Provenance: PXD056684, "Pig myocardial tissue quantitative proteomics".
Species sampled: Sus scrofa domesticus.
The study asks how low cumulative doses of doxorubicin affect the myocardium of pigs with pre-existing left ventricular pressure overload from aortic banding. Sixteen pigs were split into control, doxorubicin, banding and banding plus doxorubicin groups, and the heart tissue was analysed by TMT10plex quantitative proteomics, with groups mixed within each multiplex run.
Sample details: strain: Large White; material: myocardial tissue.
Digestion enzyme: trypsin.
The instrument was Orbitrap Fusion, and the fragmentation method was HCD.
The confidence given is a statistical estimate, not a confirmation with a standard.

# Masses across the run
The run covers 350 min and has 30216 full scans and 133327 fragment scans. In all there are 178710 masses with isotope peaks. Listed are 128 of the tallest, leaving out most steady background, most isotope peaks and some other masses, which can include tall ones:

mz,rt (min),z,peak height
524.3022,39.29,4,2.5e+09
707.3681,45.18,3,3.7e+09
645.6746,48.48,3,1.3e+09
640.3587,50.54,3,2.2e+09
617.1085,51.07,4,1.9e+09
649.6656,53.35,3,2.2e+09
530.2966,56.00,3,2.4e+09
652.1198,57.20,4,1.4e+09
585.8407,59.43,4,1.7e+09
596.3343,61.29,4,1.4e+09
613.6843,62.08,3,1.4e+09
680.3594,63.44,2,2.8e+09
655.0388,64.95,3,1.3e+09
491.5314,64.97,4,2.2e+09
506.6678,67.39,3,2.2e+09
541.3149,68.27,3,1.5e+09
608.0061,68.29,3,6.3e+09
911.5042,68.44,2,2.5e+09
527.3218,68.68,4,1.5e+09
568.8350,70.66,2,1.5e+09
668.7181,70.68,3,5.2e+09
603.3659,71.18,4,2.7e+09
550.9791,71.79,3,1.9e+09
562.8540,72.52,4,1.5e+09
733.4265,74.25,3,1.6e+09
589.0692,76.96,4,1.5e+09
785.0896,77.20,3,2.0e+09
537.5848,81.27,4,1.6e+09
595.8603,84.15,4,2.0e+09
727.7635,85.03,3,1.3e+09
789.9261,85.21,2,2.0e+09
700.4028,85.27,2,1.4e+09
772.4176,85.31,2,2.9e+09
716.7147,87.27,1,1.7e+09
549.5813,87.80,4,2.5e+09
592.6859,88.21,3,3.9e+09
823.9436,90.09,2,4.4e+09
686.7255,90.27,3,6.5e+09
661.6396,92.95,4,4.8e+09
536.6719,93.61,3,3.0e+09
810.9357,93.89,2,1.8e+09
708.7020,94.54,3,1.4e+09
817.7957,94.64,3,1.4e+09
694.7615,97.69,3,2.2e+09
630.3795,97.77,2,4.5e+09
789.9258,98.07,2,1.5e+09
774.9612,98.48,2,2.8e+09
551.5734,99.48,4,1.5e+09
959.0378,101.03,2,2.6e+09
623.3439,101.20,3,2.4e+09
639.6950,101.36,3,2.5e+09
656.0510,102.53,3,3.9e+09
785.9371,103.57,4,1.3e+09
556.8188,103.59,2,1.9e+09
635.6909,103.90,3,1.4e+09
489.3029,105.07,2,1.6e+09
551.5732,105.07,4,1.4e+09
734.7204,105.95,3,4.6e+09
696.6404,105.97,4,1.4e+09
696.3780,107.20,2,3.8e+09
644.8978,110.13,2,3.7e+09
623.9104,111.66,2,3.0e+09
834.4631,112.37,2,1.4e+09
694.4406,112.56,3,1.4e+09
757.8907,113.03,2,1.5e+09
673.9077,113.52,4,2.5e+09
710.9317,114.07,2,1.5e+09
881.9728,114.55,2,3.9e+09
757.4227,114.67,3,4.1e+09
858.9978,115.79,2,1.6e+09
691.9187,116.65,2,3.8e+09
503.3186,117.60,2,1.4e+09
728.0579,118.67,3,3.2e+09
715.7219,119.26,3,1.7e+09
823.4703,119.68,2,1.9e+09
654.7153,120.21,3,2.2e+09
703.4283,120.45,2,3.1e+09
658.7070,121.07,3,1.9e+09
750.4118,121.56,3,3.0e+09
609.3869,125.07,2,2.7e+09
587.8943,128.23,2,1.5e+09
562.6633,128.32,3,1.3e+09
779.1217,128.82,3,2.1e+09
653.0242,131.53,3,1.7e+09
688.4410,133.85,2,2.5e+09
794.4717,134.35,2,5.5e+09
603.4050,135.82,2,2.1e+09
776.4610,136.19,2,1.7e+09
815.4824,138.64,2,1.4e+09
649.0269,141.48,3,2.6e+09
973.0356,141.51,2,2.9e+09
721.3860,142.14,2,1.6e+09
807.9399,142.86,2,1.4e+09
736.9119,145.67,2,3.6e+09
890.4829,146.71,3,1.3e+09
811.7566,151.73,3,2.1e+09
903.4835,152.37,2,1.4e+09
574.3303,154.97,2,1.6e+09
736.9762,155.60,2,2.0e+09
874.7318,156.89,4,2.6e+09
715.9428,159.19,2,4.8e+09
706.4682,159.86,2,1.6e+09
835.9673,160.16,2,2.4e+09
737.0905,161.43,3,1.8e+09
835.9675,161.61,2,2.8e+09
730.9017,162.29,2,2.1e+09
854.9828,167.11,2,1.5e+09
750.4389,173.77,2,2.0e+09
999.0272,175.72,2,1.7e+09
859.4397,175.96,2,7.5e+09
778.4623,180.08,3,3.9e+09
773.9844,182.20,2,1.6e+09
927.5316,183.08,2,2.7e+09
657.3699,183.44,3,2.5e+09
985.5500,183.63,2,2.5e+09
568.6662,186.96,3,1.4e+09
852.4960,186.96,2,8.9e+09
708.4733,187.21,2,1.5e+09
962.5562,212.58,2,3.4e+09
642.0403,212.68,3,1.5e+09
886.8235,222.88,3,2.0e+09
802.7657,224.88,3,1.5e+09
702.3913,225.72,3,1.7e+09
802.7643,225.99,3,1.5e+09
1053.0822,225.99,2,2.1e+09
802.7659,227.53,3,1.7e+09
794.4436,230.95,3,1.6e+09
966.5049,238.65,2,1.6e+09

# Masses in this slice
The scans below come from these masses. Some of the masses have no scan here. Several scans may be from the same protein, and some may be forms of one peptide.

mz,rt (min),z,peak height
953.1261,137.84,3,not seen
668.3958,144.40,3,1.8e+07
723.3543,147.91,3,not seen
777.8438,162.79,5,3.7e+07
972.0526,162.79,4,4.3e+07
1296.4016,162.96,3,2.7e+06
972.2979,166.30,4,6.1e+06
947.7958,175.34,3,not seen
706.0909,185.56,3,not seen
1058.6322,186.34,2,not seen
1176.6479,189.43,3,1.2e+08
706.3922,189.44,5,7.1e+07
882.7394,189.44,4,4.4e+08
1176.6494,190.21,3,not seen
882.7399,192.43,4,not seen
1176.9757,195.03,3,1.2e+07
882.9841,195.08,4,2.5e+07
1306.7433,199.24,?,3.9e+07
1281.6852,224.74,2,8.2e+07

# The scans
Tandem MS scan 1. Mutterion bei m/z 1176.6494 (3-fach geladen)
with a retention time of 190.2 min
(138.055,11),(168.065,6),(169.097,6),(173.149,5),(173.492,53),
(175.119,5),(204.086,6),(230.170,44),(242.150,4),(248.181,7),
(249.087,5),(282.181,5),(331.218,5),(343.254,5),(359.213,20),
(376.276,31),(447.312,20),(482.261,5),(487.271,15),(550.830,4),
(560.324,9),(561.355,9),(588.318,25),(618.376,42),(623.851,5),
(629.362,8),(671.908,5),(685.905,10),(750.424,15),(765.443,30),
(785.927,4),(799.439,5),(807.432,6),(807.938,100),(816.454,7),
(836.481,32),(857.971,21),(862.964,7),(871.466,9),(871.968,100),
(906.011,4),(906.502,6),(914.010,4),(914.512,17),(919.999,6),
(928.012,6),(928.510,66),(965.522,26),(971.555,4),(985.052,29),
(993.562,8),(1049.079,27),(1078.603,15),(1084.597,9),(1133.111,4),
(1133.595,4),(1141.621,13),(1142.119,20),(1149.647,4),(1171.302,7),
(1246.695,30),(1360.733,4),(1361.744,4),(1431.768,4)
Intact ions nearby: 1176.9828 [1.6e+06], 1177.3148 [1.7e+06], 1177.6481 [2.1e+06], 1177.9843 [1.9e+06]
Peptide call: (+229.16)-EQTPGK(+229.16)GTLEDQIIQANPALEAFGNAK(+229.16) (high, 99%)
Assigned peaks: 376.28 (y1), 447.31 (y2), 561.36 (y3), 618.38 (y4), 765.44 (y5), 836.48 (y6), 965.52 (y7), 1078.60 (y8), 1149.65 (y9), 1246.70 (y10), 623.85 (y10 2+), 1360.73 (y11), 1431.77 (y12), 359.21 (b1), 487.27 (b2), 588.32 (b3), 629.36 (b8 2+), 685.91 (b9 2+), 750.42 (b10 2+), 807.94 (b11 2+), 871.97 (b12 2+), 928.51 (b13 2+), 985.05 (b14 2+), 1049.08 (b15 2+), 1084.60 (b16 2+), 1141.62 (b17 2+), 862.96 (b12-H2O 2+), 920.00 (b13-NH3 2+), 1133.11 (b17-NH3 2+), 331.22 (a1), 560.32 (a3), 169.10 (PA internal), 242.15 (QI internal), 282.18 (PAL internal), 482.26 (PALEA internal), 230.17 (cleaved tag), 1142.12 (b17 2+ M+1), 1361.74 (y11 M+1)

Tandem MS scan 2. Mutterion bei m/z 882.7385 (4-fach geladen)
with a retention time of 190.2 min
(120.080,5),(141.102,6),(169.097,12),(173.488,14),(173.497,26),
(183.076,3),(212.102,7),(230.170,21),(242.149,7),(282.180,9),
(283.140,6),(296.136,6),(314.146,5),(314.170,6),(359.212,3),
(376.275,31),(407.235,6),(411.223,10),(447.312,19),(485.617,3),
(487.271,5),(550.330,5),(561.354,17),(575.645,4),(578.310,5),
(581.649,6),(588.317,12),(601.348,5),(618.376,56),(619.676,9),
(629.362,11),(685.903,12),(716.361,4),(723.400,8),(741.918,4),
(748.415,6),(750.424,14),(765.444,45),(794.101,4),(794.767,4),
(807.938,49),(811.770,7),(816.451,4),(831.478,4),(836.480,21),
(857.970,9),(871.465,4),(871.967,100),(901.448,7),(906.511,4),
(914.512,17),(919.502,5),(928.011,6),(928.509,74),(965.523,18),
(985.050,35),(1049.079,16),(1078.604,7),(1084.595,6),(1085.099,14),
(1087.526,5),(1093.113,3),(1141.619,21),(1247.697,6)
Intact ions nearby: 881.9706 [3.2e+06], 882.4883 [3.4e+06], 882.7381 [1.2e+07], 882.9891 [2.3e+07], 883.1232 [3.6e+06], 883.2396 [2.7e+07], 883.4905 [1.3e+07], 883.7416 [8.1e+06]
The same neutral mass as scan 1, at another charge and at about the same time. Shared peaks include scan 1's y1, y2, y3, y4, y5, y6, y7 and y8.
Peptide call: (+229.16)-EQTPGK(+229.16)GTLEDQIIQANPALEAFGNAK(+229.16) (high, 99%)
Assigned peaks: 376.28 (y1), 447.31 (y2), 561.35 (y3), 618.38 (y4), 765.44 (y5), 836.48 (y6), 965.52 (y7), 1078.60 (y8), 359.21 (b1), 487.27 (b2), 588.32 (b3), 550.33 (b6 2+), 629.36 (b8 2+), 685.90 (b9 2+), 750.42 (b10 2+), 807.94 (b11 2+), 871.97 (b12 2+), 928.51 (b13 2+), 985.05 (b14 2+), 1049.08 (b15 2+), 1084.60 (b16 2+), 1141.62 (b17 2+), 601.35 (y4-NH3), 748.42 (y5-NH3), 741.92 (b10-NH3 2+), 919.50 (b13-H2O 2+), 141.10 (PA-CO internal), 169.10 (PA internal), 212.10 (NP internal), 242.15 (QI internal), 282.18 (PAL internal), 283.14 (ANP internal), 314.15 (QAN internal), 314.17 (ALE internal), 411.22 (PALE internal), 120.08 (imm(F)), 230.17 (cleaved tag), 1085.10 (b16 2+ M+1)

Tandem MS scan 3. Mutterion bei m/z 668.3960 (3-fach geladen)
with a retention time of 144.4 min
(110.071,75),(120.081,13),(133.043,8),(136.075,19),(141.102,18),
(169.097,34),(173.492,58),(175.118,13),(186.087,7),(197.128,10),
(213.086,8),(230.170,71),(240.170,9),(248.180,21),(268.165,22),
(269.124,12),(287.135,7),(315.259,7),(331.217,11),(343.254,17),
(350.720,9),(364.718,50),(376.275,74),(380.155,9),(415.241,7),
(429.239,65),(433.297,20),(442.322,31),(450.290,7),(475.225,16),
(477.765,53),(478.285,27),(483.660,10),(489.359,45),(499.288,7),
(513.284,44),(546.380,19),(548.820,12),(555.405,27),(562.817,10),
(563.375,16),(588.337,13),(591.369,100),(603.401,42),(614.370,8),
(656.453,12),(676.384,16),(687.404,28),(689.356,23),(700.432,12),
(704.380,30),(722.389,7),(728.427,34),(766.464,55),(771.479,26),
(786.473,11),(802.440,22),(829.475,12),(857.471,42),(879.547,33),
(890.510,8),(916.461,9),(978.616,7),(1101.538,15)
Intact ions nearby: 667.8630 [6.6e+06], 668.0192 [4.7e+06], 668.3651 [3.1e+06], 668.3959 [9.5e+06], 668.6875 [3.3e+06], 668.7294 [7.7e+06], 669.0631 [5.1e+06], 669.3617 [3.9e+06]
Peptide call: (+229.16)-TFLHEPAVLYNLK(+229.16) (high, 99%)
Assigned peaks: 376.28 (y1), 489.36 (y2), 603.40 (y3), 766.46 (y4), 879.55 (y5), 978.62 (y6), 331.22 (b1), 478.29 (b2), 591.37 (b3), 728.43 (b4), 364.72 (b4 2+), 857.47 (b5), 429.24 (b5 2+), 477.77 (b6 2+), 513.28 (b7 2+), 562.82 (b8 2+), 450.29 (a2), 563.38 (a3), 700.43 (a4), 829.48 (a5), 141.10 (PA-CO internal), 169.10 (PA internal), 268.17 (PAV internal), 110.07 (imm(H)), 120.08 (imm(F)), 136.08 (imm(Y)), 230.17 (cleaved tag)

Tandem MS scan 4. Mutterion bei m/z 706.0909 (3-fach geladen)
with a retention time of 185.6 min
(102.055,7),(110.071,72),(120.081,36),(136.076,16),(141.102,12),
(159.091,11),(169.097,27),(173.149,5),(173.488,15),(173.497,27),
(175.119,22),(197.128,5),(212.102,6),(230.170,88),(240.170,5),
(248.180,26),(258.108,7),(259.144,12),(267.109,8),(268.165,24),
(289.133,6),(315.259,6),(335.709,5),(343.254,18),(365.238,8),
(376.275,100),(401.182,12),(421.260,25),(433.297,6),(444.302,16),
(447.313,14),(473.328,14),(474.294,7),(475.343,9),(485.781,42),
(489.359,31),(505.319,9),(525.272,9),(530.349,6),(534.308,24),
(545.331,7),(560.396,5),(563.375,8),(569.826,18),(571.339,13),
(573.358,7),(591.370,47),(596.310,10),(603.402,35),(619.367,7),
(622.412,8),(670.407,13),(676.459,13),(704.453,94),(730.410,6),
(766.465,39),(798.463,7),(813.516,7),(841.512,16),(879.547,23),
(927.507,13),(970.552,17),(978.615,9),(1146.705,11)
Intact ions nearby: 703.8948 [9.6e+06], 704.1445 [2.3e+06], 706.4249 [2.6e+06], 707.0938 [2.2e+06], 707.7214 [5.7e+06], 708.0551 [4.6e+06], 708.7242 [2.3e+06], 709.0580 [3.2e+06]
Compared with scan 3, the neutral mass is about 113.08 Da heavier. Shared peaks include that scan's y1, y2, y3, y4, y5 and y6. Moved by the same mass, divided by the ion's charge: scan 3's b1 to 444.30 (b2 here), b2 to 591.37 (b3 here), b3 to 704.45 (b4 here), b4 to 841.51 (b5 here), b4 2+ to 421.26 (b5 2+ here).
Peptide call: (+229.16)-LTFLHEPAVLYNLK(+229.16) (high, 99%)
Assigned peaks: 376.28 (y1), 489.36 (y2), 603.40 (y3), 766.47 (y4), 879.55 (y5), 978.62 (y6), 1146.71 (y8), 343.25 (b1), 444.30 (b2), 591.37 (b3), 704.45 (b4), 841.51 (b5), 421.26 (b5 2+), 970.55 (b6), 485.78 (b6 2+), 534.31 (b7 2+), 569.83 (b8 2+), 573.36 (b3-H2O), 315.26 (a1), 563.38 (a3), 676.46 (a4), 813.52 (a5), 141.10 (PA-CO internal), 169.10 (PA internal), 267.11 (HE internal), 268.17 (PAV internal), 102.06 (imm(E)), 110.07 (imm(H)), 120.08 (imm(F)), 136.08 (imm(Y)), 230.17 (cleaved tag)

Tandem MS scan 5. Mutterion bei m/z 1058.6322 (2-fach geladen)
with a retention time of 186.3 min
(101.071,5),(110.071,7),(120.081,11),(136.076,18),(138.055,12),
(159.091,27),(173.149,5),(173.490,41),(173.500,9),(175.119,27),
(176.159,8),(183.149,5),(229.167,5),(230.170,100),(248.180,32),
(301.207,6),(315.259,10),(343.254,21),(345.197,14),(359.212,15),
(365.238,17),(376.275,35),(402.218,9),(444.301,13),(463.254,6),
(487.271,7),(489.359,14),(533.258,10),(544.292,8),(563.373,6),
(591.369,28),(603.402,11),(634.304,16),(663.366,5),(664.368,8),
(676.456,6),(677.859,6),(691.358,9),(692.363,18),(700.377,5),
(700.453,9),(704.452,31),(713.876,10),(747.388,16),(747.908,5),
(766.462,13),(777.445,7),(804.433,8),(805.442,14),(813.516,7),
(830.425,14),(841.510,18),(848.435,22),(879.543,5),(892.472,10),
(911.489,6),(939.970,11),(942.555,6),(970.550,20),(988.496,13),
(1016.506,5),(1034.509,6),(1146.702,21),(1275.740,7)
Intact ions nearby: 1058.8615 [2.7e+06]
The same neutral mass as scan 4, in a different charge state. Recurring here: scan 4's b5, b6, y1, y2, y3, y4, y5 and y8.
Peptide call: (+229.16)-LTFLHEPAVLYNLK(+229.16) (high, 99%)
Assigned peaks: 376.28 (y1), 489.36 (y2), 603.40 (y3), 766.46 (y4), 879.54 (y5), 1146.70 (y8), 1275.74 (y9), 343.25 (b1), 444.30 (b2), 591.37 (b3), 704.45 (b4), 841.51 (b5), 970.55 (b6), 805.44 (b12-H2O 2+), 315.26 (a1), 563.37 (a3), 676.46 (a4), 813.52 (a5), 942.56 (a6), 110.07 (imm(H)), 120.08 (imm(F)), 136.08 (imm(Y)), 230.17 (cleaved tag)

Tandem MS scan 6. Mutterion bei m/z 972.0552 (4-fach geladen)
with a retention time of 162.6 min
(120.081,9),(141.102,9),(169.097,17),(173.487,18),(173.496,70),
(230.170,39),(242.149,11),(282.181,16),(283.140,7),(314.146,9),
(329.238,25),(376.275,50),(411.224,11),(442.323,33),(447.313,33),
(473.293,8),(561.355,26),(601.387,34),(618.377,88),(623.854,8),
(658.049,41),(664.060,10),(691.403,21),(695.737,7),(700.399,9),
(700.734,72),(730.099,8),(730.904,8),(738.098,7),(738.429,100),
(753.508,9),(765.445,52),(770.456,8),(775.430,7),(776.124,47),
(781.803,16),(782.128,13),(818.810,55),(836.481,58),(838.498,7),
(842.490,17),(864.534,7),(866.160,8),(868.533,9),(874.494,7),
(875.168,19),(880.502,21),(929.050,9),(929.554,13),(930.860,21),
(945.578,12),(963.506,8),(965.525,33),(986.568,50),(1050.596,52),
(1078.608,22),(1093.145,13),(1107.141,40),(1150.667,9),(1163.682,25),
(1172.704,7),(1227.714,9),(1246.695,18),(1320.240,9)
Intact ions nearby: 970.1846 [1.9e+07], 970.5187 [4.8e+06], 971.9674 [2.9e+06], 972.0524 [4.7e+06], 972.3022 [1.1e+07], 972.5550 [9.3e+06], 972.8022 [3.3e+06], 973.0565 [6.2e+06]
Compared with scan 1, this peptide measures about 357.27 Da heavier. The peaks in common include scan 1's y3, y4, y5, y6, y7, y8, y10 and y10 2+. Moved by the same mass, divided by the ion's charge: that scan's b3 to 945.58 (b4 here), b9 2+ to 864.53 (b10 2+ here), b10 2+ to 929.05 (b11 2+ here), b11 2+ to 986.57 (b12 2+ here), b12 2+ to 1050.60 (b13 2+ here).
Peptide call: (+229.16)-K(+229.16)EQTPGK(+229.16)GTLEDQIIQANPALEAFGNAK(+229.16) (high, 99%)
Assigned peaks: 376.28 (y1), 447.31 (y2), 561.36 (y3), 618.38 (y4), 765.45 (y5), 836.48 (y6), 965.53 (y7), 1078.61 (y8), 1246.70 (y10), 623.85 (y10 2+), 945.58 (b4), 473.29 (b4 2+), 864.53 (b10 2+), 929.05 (b11 2+), 986.57 (b12 2+), 658.05 (b12 3+), 1050.60 (b13 2+), 700.73 (b13 3+), 1107.14 (b14 2+), 738.43 (b14 3+), 1163.68 (b15 2+), 776.12 (b15 3+), 1227.71 (b16 2+), 818.81 (b16 3+), 842.49 (b17 3+), 1320.24 (b18 2+), 880.50 (b18 3+), 141.10 (PA-CO internal), 169.10 (PA internal), 242.15 (QI internal), 282.18 (PAL internal), 283.14 (ANP internal), 314.15 (QAN internal), 411.22 (PALE internal), 120.08 (imm(F)), 230.17 (cleaved tag), 929.55 (b11 2+ M+1)

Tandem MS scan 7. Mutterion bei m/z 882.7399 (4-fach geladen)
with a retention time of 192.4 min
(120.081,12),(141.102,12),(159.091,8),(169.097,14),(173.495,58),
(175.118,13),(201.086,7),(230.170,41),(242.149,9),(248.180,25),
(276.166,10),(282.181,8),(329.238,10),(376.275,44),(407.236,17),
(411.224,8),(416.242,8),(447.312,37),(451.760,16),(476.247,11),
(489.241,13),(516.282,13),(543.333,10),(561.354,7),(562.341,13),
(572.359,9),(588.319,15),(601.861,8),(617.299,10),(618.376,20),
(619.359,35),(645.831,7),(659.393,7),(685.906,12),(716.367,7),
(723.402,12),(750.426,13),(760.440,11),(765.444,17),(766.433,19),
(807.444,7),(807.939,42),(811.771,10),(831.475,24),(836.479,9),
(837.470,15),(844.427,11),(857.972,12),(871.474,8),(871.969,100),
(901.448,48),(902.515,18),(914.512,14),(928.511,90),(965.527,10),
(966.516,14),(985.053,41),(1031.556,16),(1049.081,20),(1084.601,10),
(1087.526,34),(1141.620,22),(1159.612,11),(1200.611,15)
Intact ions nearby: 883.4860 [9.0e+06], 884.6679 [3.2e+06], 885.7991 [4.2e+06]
Same neutral mass as scan 1, in a different charge state, but 2 min later. Recurring here: that scan's b17 2+, y1, y2, y3, y4, y5, y6 and y7.
Peptide call: (+229.16)-EQTPGK(+229.16)GTLEDQIIQANPALEAFGNAK(+229.16) (high, 99%)
Assigned peaks: 376.28 (y1), 447.31 (y2), 561.35 (y3), 618.38 (y4), 765.44 (y5), 836.48 (y6), 965.53 (y7), 588.32 (b3), 685.91 (b9 2+), 750.43 (b10 2+), 807.94 (b11 2+), 871.97 (b12 2+), 928.51 (b13 2+), 985.05 (b14 2+), 1049.08 (b15 2+), 1084.60 (b16 2+), 1141.62 (b17 2+), 141.10 (PA-CO internal), 169.10 (PA internal), 201.09 (EA internal), 242.15 (QI internal), 282.18 (PAL internal), 411.22 (PALE internal), 120.08 (imm(F)), 230.17 (cleaved tag)

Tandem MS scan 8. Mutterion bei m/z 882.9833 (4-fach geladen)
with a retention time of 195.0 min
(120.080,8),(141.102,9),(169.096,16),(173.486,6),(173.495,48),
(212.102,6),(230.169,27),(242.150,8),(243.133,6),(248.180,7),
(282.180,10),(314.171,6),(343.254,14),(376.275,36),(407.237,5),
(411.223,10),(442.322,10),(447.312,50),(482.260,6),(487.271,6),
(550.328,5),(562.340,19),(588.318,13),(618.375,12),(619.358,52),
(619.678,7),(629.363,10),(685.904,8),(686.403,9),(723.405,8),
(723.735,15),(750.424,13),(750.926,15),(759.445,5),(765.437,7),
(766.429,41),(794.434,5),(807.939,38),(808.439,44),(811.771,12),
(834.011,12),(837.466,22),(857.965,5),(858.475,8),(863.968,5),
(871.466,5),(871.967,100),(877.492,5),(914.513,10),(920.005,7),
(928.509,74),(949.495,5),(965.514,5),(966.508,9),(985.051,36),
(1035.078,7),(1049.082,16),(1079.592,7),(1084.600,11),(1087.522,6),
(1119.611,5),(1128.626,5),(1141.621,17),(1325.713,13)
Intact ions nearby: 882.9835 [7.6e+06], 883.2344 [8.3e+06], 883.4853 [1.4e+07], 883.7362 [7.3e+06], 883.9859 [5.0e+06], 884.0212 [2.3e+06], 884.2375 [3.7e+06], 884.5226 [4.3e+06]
Compared with scan 7, the neutral mass is about 0.97 Da heavier. The peaks in common include that scan's b12 2+, b13 2+, b14 2+, b15 2+, b16 2+, b17 2+, y1 and y2. Moved by the same mass: that scan's y3 to 562.34, y4 to 619.36, y5 to 766.43, y6 to 837.47, y7 to 966.51.
Peptide call: (+229.16)-EQTPGK(+229.16)GTLEDQIIQANPALEAFGN(+0.98)AK(+229.16) (high, 99%)
Assigned peaks: 376.28 (y1), 447.31 (y2), 562.34 (y3), 619.36 (y4), 766.43 (y5), 837.47 (y6), 966.51 (y7), 1079.59 (y8), 487.27 (b2), 588.32 (b3), 550.33 (b6 2+), 629.36 (b8 2+), 685.90 (b9 2+), 750.42 (b10 2+), 807.94 (b11 2+), 871.97 (b12 2+), 928.51 (b13 2+), 985.05 (b14 2+), 1049.08 (b15 2+), 1084.60 (b16 2+), 1141.62 (b17 2+), 920.01 (b13-NH3 2+), 141.10 (PA-CO internal), 169.10 (PA internal), 212.10 (NP internal), 242.15 (QI internal), 243.13 (LE internal), 282.18 (PAL internal), 314.17 (ALE internal), 411.22 (PALE internal), 482.26 (PALEA internal), 120.08 (imm(F)), 230.17 (cleaved tag), 686.40 (b9 2+ M+1), 750.93 (b10 2+ M+1), 808.44 (b11 2+ M+1)

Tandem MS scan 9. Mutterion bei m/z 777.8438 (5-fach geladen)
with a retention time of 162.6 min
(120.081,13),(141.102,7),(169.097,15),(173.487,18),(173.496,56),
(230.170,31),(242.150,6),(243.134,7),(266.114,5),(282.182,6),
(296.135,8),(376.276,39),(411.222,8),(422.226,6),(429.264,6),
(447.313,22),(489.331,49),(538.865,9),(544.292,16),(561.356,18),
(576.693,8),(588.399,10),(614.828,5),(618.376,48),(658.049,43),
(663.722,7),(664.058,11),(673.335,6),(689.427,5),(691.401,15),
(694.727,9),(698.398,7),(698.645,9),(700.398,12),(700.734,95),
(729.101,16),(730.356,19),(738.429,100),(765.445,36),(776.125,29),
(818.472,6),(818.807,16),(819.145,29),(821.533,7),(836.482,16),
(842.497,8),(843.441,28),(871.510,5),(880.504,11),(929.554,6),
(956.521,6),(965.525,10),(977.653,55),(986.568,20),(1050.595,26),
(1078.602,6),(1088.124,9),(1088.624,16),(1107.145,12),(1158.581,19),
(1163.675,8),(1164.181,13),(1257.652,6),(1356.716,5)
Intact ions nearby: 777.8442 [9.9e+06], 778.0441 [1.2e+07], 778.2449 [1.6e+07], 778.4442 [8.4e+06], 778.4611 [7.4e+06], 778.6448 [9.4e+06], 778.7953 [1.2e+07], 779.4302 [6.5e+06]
The same neutral mass as scan 6, in a different charge state and at about the same time. The peaks in common include scan 6's y1, y2, y3, y4, y5, y6, y7 and y8.
Peptide call: (+229.16)-K(+229.16)EQTPGK(+229.16)GTLEDQIIQANPALEAFGNAK(+229.16) (high, 99%)
Assigned peaks: 376.28 (y1), 447.31 (y2), 561.36 (y3), 618.38 (y4), 765.45 (y5), 836.48 (y6), 965.53 (y7), 1078.60 (y8), 576.69 (b10 3+), 986.57 (b12 2+), 658.05 (b12 3+), 1050.60 (b13 2+), 700.73 (b13 3+), 1107.15 (b14 2+), 738.43 (b14 3+), 1163.68 (b15 2+), 776.13 (b15 3+), 818.81 (b16 3+), 842.50 (b17 3+), 880.50 (b18 3+), 141.10 (PA-CO internal), 169.10 (PA internal), 242.15 (QI internal), 243.13 (LE internal), 282.18 (PAL internal), 411.22 (PALE internal), 120.08 (imm(F)), 230.17 (cleaved tag), 819.15 (b16 3+ M+1), 1164.18 (b15 2+ M+1)

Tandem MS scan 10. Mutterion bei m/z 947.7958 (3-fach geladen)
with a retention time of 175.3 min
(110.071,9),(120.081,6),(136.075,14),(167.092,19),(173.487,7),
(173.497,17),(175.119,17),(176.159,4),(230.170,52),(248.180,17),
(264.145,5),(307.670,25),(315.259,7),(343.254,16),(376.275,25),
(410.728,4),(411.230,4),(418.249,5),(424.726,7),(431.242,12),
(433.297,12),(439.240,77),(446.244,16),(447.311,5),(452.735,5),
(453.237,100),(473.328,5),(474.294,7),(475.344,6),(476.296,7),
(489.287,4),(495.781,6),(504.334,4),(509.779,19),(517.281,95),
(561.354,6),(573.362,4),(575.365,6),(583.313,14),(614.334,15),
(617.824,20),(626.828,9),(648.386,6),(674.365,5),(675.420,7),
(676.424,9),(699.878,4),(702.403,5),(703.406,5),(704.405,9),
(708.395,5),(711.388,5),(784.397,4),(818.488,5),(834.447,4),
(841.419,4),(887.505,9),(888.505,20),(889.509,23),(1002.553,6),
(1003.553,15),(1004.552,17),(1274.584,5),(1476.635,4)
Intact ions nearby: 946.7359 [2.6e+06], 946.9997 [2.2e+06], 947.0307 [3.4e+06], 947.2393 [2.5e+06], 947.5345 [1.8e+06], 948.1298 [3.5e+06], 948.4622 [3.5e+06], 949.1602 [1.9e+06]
Peptide call: (+229.16)-SEAPPH(+57.02)IFSISDNAYQYMLTDR (medium, 75%)
Assigned peaks: 175.12 (y1), 1274.58 (y10), 1476.64 (y12), 446.24 (b2), 517.28 (b3), 614.33 (b4), 711.39 (b5), 453.24 (b6 2+), 509.78 (b7 2+), 583.31 (b8 2+), 626.83 (b9 2+), 784.40 (b12 2+), 841.42 (b13 2+), 617.82 (b9-H2O 2+), 674.37 (b10-H2O 2+), 418.25 (a2), 489.29 (a3), 110.07 (imm(H)), 120.08 (imm(F)), 136.08 (imm(Y)), 230.17 (cleaved tag)

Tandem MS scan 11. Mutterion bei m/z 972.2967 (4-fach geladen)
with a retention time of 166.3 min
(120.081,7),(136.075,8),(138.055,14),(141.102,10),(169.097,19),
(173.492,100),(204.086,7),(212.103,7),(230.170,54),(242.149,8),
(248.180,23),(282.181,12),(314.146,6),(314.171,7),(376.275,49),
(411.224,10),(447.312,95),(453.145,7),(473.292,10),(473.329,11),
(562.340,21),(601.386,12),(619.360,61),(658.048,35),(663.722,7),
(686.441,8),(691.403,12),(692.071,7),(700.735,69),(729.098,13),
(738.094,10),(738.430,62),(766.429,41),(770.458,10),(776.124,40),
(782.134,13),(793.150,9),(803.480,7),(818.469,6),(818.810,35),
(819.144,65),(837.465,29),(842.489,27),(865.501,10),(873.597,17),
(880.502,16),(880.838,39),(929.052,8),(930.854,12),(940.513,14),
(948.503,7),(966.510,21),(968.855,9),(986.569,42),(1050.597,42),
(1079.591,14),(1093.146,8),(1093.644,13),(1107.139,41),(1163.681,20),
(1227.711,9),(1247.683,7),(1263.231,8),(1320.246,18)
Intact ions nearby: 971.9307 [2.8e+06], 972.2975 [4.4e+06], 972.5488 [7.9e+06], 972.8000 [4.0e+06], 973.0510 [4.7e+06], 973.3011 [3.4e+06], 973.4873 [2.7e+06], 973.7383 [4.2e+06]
Relative to scan 6, this peptide measures about 0.97 Da heavier. Shared peaks include that scan's b15 3+, b16 2+, b16 3+, b17 3+, b18 2+, b18 3+, y1 and y2. Moved by the same mass: scan 6's y6 to 837.47, y7 to 966.51, y8 to 1079.59, y10 to 1247.68.
Peptide call: (+229.16)-K(+229.16)EQTPGK(+229.16)GTLEDQIIQANPALEAFGN(+0.98)AK(+229.16) (high, 99%)
Assigned peaks: 376.28 (y1), 447.31 (y2), 562.34 (y3), 619.36 (y4), 766.43 (y5), 837.47 (y6), 966.51 (y7), 1079.59 (y8), 1247.68 (y10), 473.29 (b4 2+), 929.05 (b11 2+), 986.57 (b12 2+), 658.05 (b12 3+), 1050.60 (b13 2+), 700.74 (b13 3+), 1107.14 (b14 2+), 738.43 (b14 3+), 1163.68 (b15 2+), 776.12 (b15 3+), 1227.71 (b16 2+), 818.81 (b16 3+), 1263.23 (b17 2+), 842.49 (b17 3+), 1320.25 (b18 2+), 880.50 (b18 3+), 948.50 (y7-H2O), 141.10 (PA-CO internal), 169.10 (PA internal), 212.10 (NP internal), 242.15 (QI internal), 282.18 (PAL internal), 314.15 (QAN internal), 314.17 (ALE internal), 411.22 (PALE internal), 120.08 (imm(F)), 230.17 (cleaved tag), 819.14 (b16 3+ M+1), 880.84 (b18 3+ M+1)

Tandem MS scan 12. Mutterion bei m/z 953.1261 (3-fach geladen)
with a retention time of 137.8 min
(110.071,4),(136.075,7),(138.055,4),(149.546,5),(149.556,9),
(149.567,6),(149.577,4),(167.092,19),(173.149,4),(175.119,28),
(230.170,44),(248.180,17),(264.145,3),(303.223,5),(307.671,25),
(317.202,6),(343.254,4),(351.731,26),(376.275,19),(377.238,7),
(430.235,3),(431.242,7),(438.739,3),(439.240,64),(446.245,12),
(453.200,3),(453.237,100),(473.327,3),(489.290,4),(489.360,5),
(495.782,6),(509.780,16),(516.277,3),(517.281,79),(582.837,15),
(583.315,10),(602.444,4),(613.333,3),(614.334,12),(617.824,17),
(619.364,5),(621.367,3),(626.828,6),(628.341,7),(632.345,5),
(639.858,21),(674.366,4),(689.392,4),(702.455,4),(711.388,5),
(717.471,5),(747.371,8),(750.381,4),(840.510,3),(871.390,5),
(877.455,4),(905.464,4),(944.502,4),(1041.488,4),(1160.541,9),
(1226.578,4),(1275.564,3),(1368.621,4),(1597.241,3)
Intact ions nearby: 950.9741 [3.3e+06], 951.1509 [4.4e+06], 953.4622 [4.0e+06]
Peptide call: (+229.16)-SEAPPH(+57.02)IFSISDNAYQYM(+15.99)LTDR (low, 40%)
Assigned peaks: 175.12 (y1), 317.20 (b1), 446.25 (b2), 517.28 (b3), 614.33 (b4), 711.39 (b5), 905.46 (b6), 453.24 (b6 2+), 509.78 (b7 2+), 583.32 (b8 2+), 626.83 (b9 2+), 750.38 (y6-CH4SO), 1226.58 (y10-CH4SO), 617.82 (b9-H2O 2+), 674.37 (b10-H2O 2+), 489.29 (a3), 110.07 (imm(H)), 136.08 (imm(Y)), 230.17 (cleaved tag)

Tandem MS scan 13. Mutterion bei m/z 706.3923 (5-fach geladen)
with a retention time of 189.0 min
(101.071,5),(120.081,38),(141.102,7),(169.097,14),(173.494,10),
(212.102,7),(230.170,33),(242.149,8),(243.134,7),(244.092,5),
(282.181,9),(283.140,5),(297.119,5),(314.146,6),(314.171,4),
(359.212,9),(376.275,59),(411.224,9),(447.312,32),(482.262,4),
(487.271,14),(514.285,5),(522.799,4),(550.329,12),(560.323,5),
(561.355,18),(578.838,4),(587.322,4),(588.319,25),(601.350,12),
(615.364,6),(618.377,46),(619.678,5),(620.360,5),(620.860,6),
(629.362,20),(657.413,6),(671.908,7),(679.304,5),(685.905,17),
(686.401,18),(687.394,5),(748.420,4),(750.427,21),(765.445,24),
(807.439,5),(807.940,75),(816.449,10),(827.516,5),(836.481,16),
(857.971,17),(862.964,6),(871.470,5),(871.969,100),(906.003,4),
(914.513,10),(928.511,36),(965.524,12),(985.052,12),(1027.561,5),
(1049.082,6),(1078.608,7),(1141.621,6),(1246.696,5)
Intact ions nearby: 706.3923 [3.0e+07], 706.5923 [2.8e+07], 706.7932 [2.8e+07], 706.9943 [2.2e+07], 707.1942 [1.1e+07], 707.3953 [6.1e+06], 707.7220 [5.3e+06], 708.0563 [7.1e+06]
The same neutral mass as scan 2, in a different charge state. Shared peaks include scan 2's y1, y2, y3, y4, y5, y6, y7 and y8.
Peptide call: (+229.16)-EQTPGK(+229.16)GTLEDQIIQANPALEAFGNAK(+229.16) (high, 99%)
Assigned peaks: 376.28 (y1), 447.31 (y2), 561.36 (y3), 618.38 (y4), 765.45 (y5), 836.48 (y6), 965.52 (y7), 1078.61 (y8), 1246.70 (y10), 359.21 (b1), 487.27 (b2), 588.32 (b3), 550.33 (b6 2+), 578.84 (b7 2+), 629.36 (b8 2+), 685.91 (b9 2+), 750.43 (b10 2+), 807.94 (b11 2+), 871.97 (b12 2+), 928.51 (b13 2+), 985.05 (b14 2+), 1049.08 (b15 2+), 1141.62 (b17 2+), 601.35 (y4-NH3), 748.42 (y5-NH3), 620.36 (b8-H2O 2+), 862.96 (b12-H2O 2+), 560.32 (a3), 141.10 (PA-CO internal), 169.10 (PA internal), 212.10 (NP internal), 242.15 (QI internal), 243.13 (LE internal), 244.09 (DQ internal), 282.18 (PAL internal), 283.14 (ANP internal), 314.15 (QAN internal), 314.17 (ALE internal), 411.22 (PALE internal), 482.26 (PALEA internal), 101.07 (imm(Q)), 120.08 (imm(F)), 230.17 (cleaved tag), 620.86 (b8-H2O 2+ M+1), 686.40 (b9 2+ M+1)

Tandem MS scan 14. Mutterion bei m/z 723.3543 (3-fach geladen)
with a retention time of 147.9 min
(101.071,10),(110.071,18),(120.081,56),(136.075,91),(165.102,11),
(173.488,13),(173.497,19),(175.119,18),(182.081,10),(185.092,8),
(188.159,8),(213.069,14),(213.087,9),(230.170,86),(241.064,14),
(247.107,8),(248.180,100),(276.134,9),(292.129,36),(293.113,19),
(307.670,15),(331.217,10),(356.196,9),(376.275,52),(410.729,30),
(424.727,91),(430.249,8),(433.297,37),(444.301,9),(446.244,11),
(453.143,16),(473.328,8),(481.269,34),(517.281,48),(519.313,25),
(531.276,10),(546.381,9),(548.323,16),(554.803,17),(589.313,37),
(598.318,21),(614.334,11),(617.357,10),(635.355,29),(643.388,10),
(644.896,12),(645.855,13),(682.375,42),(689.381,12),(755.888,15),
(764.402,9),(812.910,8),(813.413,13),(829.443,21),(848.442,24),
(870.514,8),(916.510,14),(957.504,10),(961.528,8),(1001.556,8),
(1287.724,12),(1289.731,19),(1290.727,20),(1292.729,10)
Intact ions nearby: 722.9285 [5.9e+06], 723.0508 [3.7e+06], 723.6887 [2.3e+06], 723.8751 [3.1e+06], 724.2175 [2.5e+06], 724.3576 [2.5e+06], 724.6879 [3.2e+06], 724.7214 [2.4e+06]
Peptide call: (+229.16)-SEAPPHIFSISDNAYQY (high, 99%)
Assigned peaks: 182.08 (y1), 446.24 (b2), 517.28 (b3), 614.33 (b4), 848.44 (b6), 424.73 (b6 2+), 961.53 (b7), 481.27 (b7 2+), 554.80 (b8 2+), 598.32 (b9 2+), 755.89 (b12 2+), 812.91 (b13 2+), 292.13 (y2-H2O), 293.11 (y2-NH3), 589.31 (b9-H2O 2+), 645.86 (b10-H2O 2+), 101.07 (imm(Q)), 110.07 (imm(H)), 120.08 (imm(F)), 136.08 (imm(Y)), 230.17 (cleaved tag), 813.41 (b13 2+ M+1)

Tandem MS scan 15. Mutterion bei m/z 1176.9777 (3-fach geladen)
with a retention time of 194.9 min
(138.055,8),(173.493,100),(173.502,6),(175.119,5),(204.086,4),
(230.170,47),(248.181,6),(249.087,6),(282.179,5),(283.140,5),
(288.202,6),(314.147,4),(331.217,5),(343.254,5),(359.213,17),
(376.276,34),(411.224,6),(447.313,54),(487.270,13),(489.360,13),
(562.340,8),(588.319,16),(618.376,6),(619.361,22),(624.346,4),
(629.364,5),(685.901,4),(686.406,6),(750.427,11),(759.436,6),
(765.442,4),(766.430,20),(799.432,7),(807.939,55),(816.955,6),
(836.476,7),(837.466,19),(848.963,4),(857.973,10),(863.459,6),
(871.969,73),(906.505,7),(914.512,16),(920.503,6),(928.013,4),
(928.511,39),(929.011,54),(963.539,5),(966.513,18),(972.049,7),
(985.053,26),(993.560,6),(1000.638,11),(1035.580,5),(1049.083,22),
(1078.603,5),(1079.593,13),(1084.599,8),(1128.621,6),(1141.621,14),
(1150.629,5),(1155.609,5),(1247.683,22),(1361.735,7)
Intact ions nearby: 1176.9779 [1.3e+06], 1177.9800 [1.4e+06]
The same neutral mass as scan 8, at another charge and at about the same time. Shared peaks include that scan's y1, y2, y3, y4, y5, y6, y7 and y8.
Peptide call: (+229.16)-EQTPGK(+229.16)GTLEDQIIQANPALEAFGN(+0.98)AK(+229.16) (high, 99%)
Assigned peaks: 376.28 (y1), 447.31 (y2), 562.34 (y3), 619.36 (y4), 766.43 (y5), 837.47 (y6), 966.51 (y7), 1079.59 (y8), 1150.63 (y9), 1247.68 (y10), 624.35 (y10 2+), 1361.74 (y11), 359.21 (b1), 487.27 (b2), 588.32 (b3), 629.36 (b8 2+), 685.90 (b9 2+), 750.43 (b10 2+), 807.94 (b11 2+), 871.97 (b12 2+), 928.51 (b13 2+), 985.05 (b14 2+), 1049.08 (b15 2+), 1084.60 (b16 2+), 1141.62 (b17 2+), 799.43 (b11-NH3 2+), 863.46 (b12-NH3 2+), 331.22 (a1), 282.18 (PAL internal), 283.14 (ANP internal), 314.15 (QAN internal), 411.22 (PALE internal), 230.17 (cleaved tag), 686.41 (b9 2+ M+1), 929.01 (b13 2+ M+1)

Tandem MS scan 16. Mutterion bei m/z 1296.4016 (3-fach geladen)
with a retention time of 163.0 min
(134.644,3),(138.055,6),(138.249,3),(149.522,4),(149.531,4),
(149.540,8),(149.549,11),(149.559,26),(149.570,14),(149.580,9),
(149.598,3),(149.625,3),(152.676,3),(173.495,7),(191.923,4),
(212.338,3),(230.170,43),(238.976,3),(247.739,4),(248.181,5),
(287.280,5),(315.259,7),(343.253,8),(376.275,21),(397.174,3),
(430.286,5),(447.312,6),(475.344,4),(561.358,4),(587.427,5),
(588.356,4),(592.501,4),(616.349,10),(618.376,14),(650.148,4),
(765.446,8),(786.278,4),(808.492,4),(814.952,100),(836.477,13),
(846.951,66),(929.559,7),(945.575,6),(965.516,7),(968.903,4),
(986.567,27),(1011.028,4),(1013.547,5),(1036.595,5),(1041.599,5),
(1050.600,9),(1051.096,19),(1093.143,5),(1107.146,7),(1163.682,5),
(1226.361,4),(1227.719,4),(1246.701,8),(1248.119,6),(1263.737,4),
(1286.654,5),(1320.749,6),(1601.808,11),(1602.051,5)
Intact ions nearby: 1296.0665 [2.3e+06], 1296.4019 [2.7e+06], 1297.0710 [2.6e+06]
Peptide call: (+229.16)-K(+229.16)EQTPGK(+229.16)GTLEDQIIQANPALEAFGNAK(+229.16) as its M+2 isotope (fairly high, 85%); else (+229.16)-K(+229.16)EQTPGK(+229.16)GTLEDQIIQAN(+0.98)PALEAFGNAK(+229.16) as its M+1 isotope (very low, 10%)
A deamidated peptide is hard to tell from a heavier isotope of the unmodified one.
Assigned peaks under the best match: 376.28 (y1), 447.31 (y2), 561.36 (y3), 618.38 (y4), 765.45 (y5), 836.48 (y6), 965.52 (y7), 1246.70 (y10), 587.43 (b1), 945.58 (b4), 986.57 (b12 2+), 1050.60 (b13 2+), 1107.15 (b14 2+), 1163.68 (b15 2+), 1227.72 (b16 2+), 430.29 (y2-NH3), 1041.60 (b13-H2O 2+), 230.17 (cleaved tag), 1051.10 (b13 2+ M+1)

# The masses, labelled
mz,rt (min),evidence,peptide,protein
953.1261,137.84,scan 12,(+229.16)-SEAPPH(+57.02)IFSISDNAYQYM(+15.99)LTDR (only a guess),"MYH7, if the peptide is right"
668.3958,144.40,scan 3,(+229.16)-TFLHEPAVLYNLK(+229.16),MYH7
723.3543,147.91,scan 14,(+229.16)-SEAPPHIFSISDNAYQY,MYH7
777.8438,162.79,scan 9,(+229.16)-K(+229.16)EQTPGK(+229.16)GTLEDQIIQANPALEAFGNAK(+229.16),MYH7
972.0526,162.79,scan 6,(+229.16)-K(+229.16)EQTPGK(+229.16)GTLEDQIIQANPALEAFGNAK(+229.16),MYH7
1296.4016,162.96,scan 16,(+229.16)-K(+229.16)EQTPGK(+229.16)GTLEDQIIQANPALEAFGNAK(+229.16) as its M+2 isotope,MYH7
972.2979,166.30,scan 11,(+229.16)-K(+229.16)EQTPGK(+229.16)GTLEDQIIQANPALEAFGN(+0.98)AK(+229.16),MYH7
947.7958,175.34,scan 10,(+229.16)-SEAPPH(+57.02)IFSISDNAYQYMLTDR (uncertain),"MYH7, if the peptide is right"
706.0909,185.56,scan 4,(+229.16)-LTFLHEPAVLYNLK(+229.16),MYH7
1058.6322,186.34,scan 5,(+229.16)-LTFLHEPAVLYNLK(+229.16),MYH7
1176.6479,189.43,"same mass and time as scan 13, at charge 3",(+229.16)-EQTPGK(+229.16)GTLEDQIIQANPALEAFGNAK(+229.16),MYH7
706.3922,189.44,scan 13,(+229.16)-EQTPGK(+229.16)GTLEDQIIQANPALEAFGNAK(+229.16),MYH7
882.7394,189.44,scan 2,(+229.16)-EQTPGK(+229.16)GTLEDQIIQANPALEAFGNAK(+229.16),MYH7
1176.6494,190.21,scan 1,(+229.16)-EQTPGK(+229.16)GTLEDQIIQANPALEAFGNAK(+229.16),MYH7
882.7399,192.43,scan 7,(+229.16)-EQTPGK(+229.16)GTLEDQIIQANPALEAFGNAK(+229.16),MYH7
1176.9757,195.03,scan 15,(+229.16)-EQTPGK(+229.16)GTLEDQIIQANPALEAFGN(+0.98)AK(+229.16),MYH7
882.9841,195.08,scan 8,(+229.16)-EQTPGK(+229.16)GTLEDQIIQANPALEAFGN(+0.98)AK(+229.16),MYH7
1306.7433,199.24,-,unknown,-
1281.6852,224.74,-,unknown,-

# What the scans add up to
- Scans 1, 2, 3, 4, 5, 6, 7, 8, 9, 11, 13, 14, 15 and 16: 5 peptides of Myosin-7 (MYH7, P79293). These scans cover residues 93-106, 148-164 and 207-234 of its 1935 residues. Scans 10 and 12 may belong here too.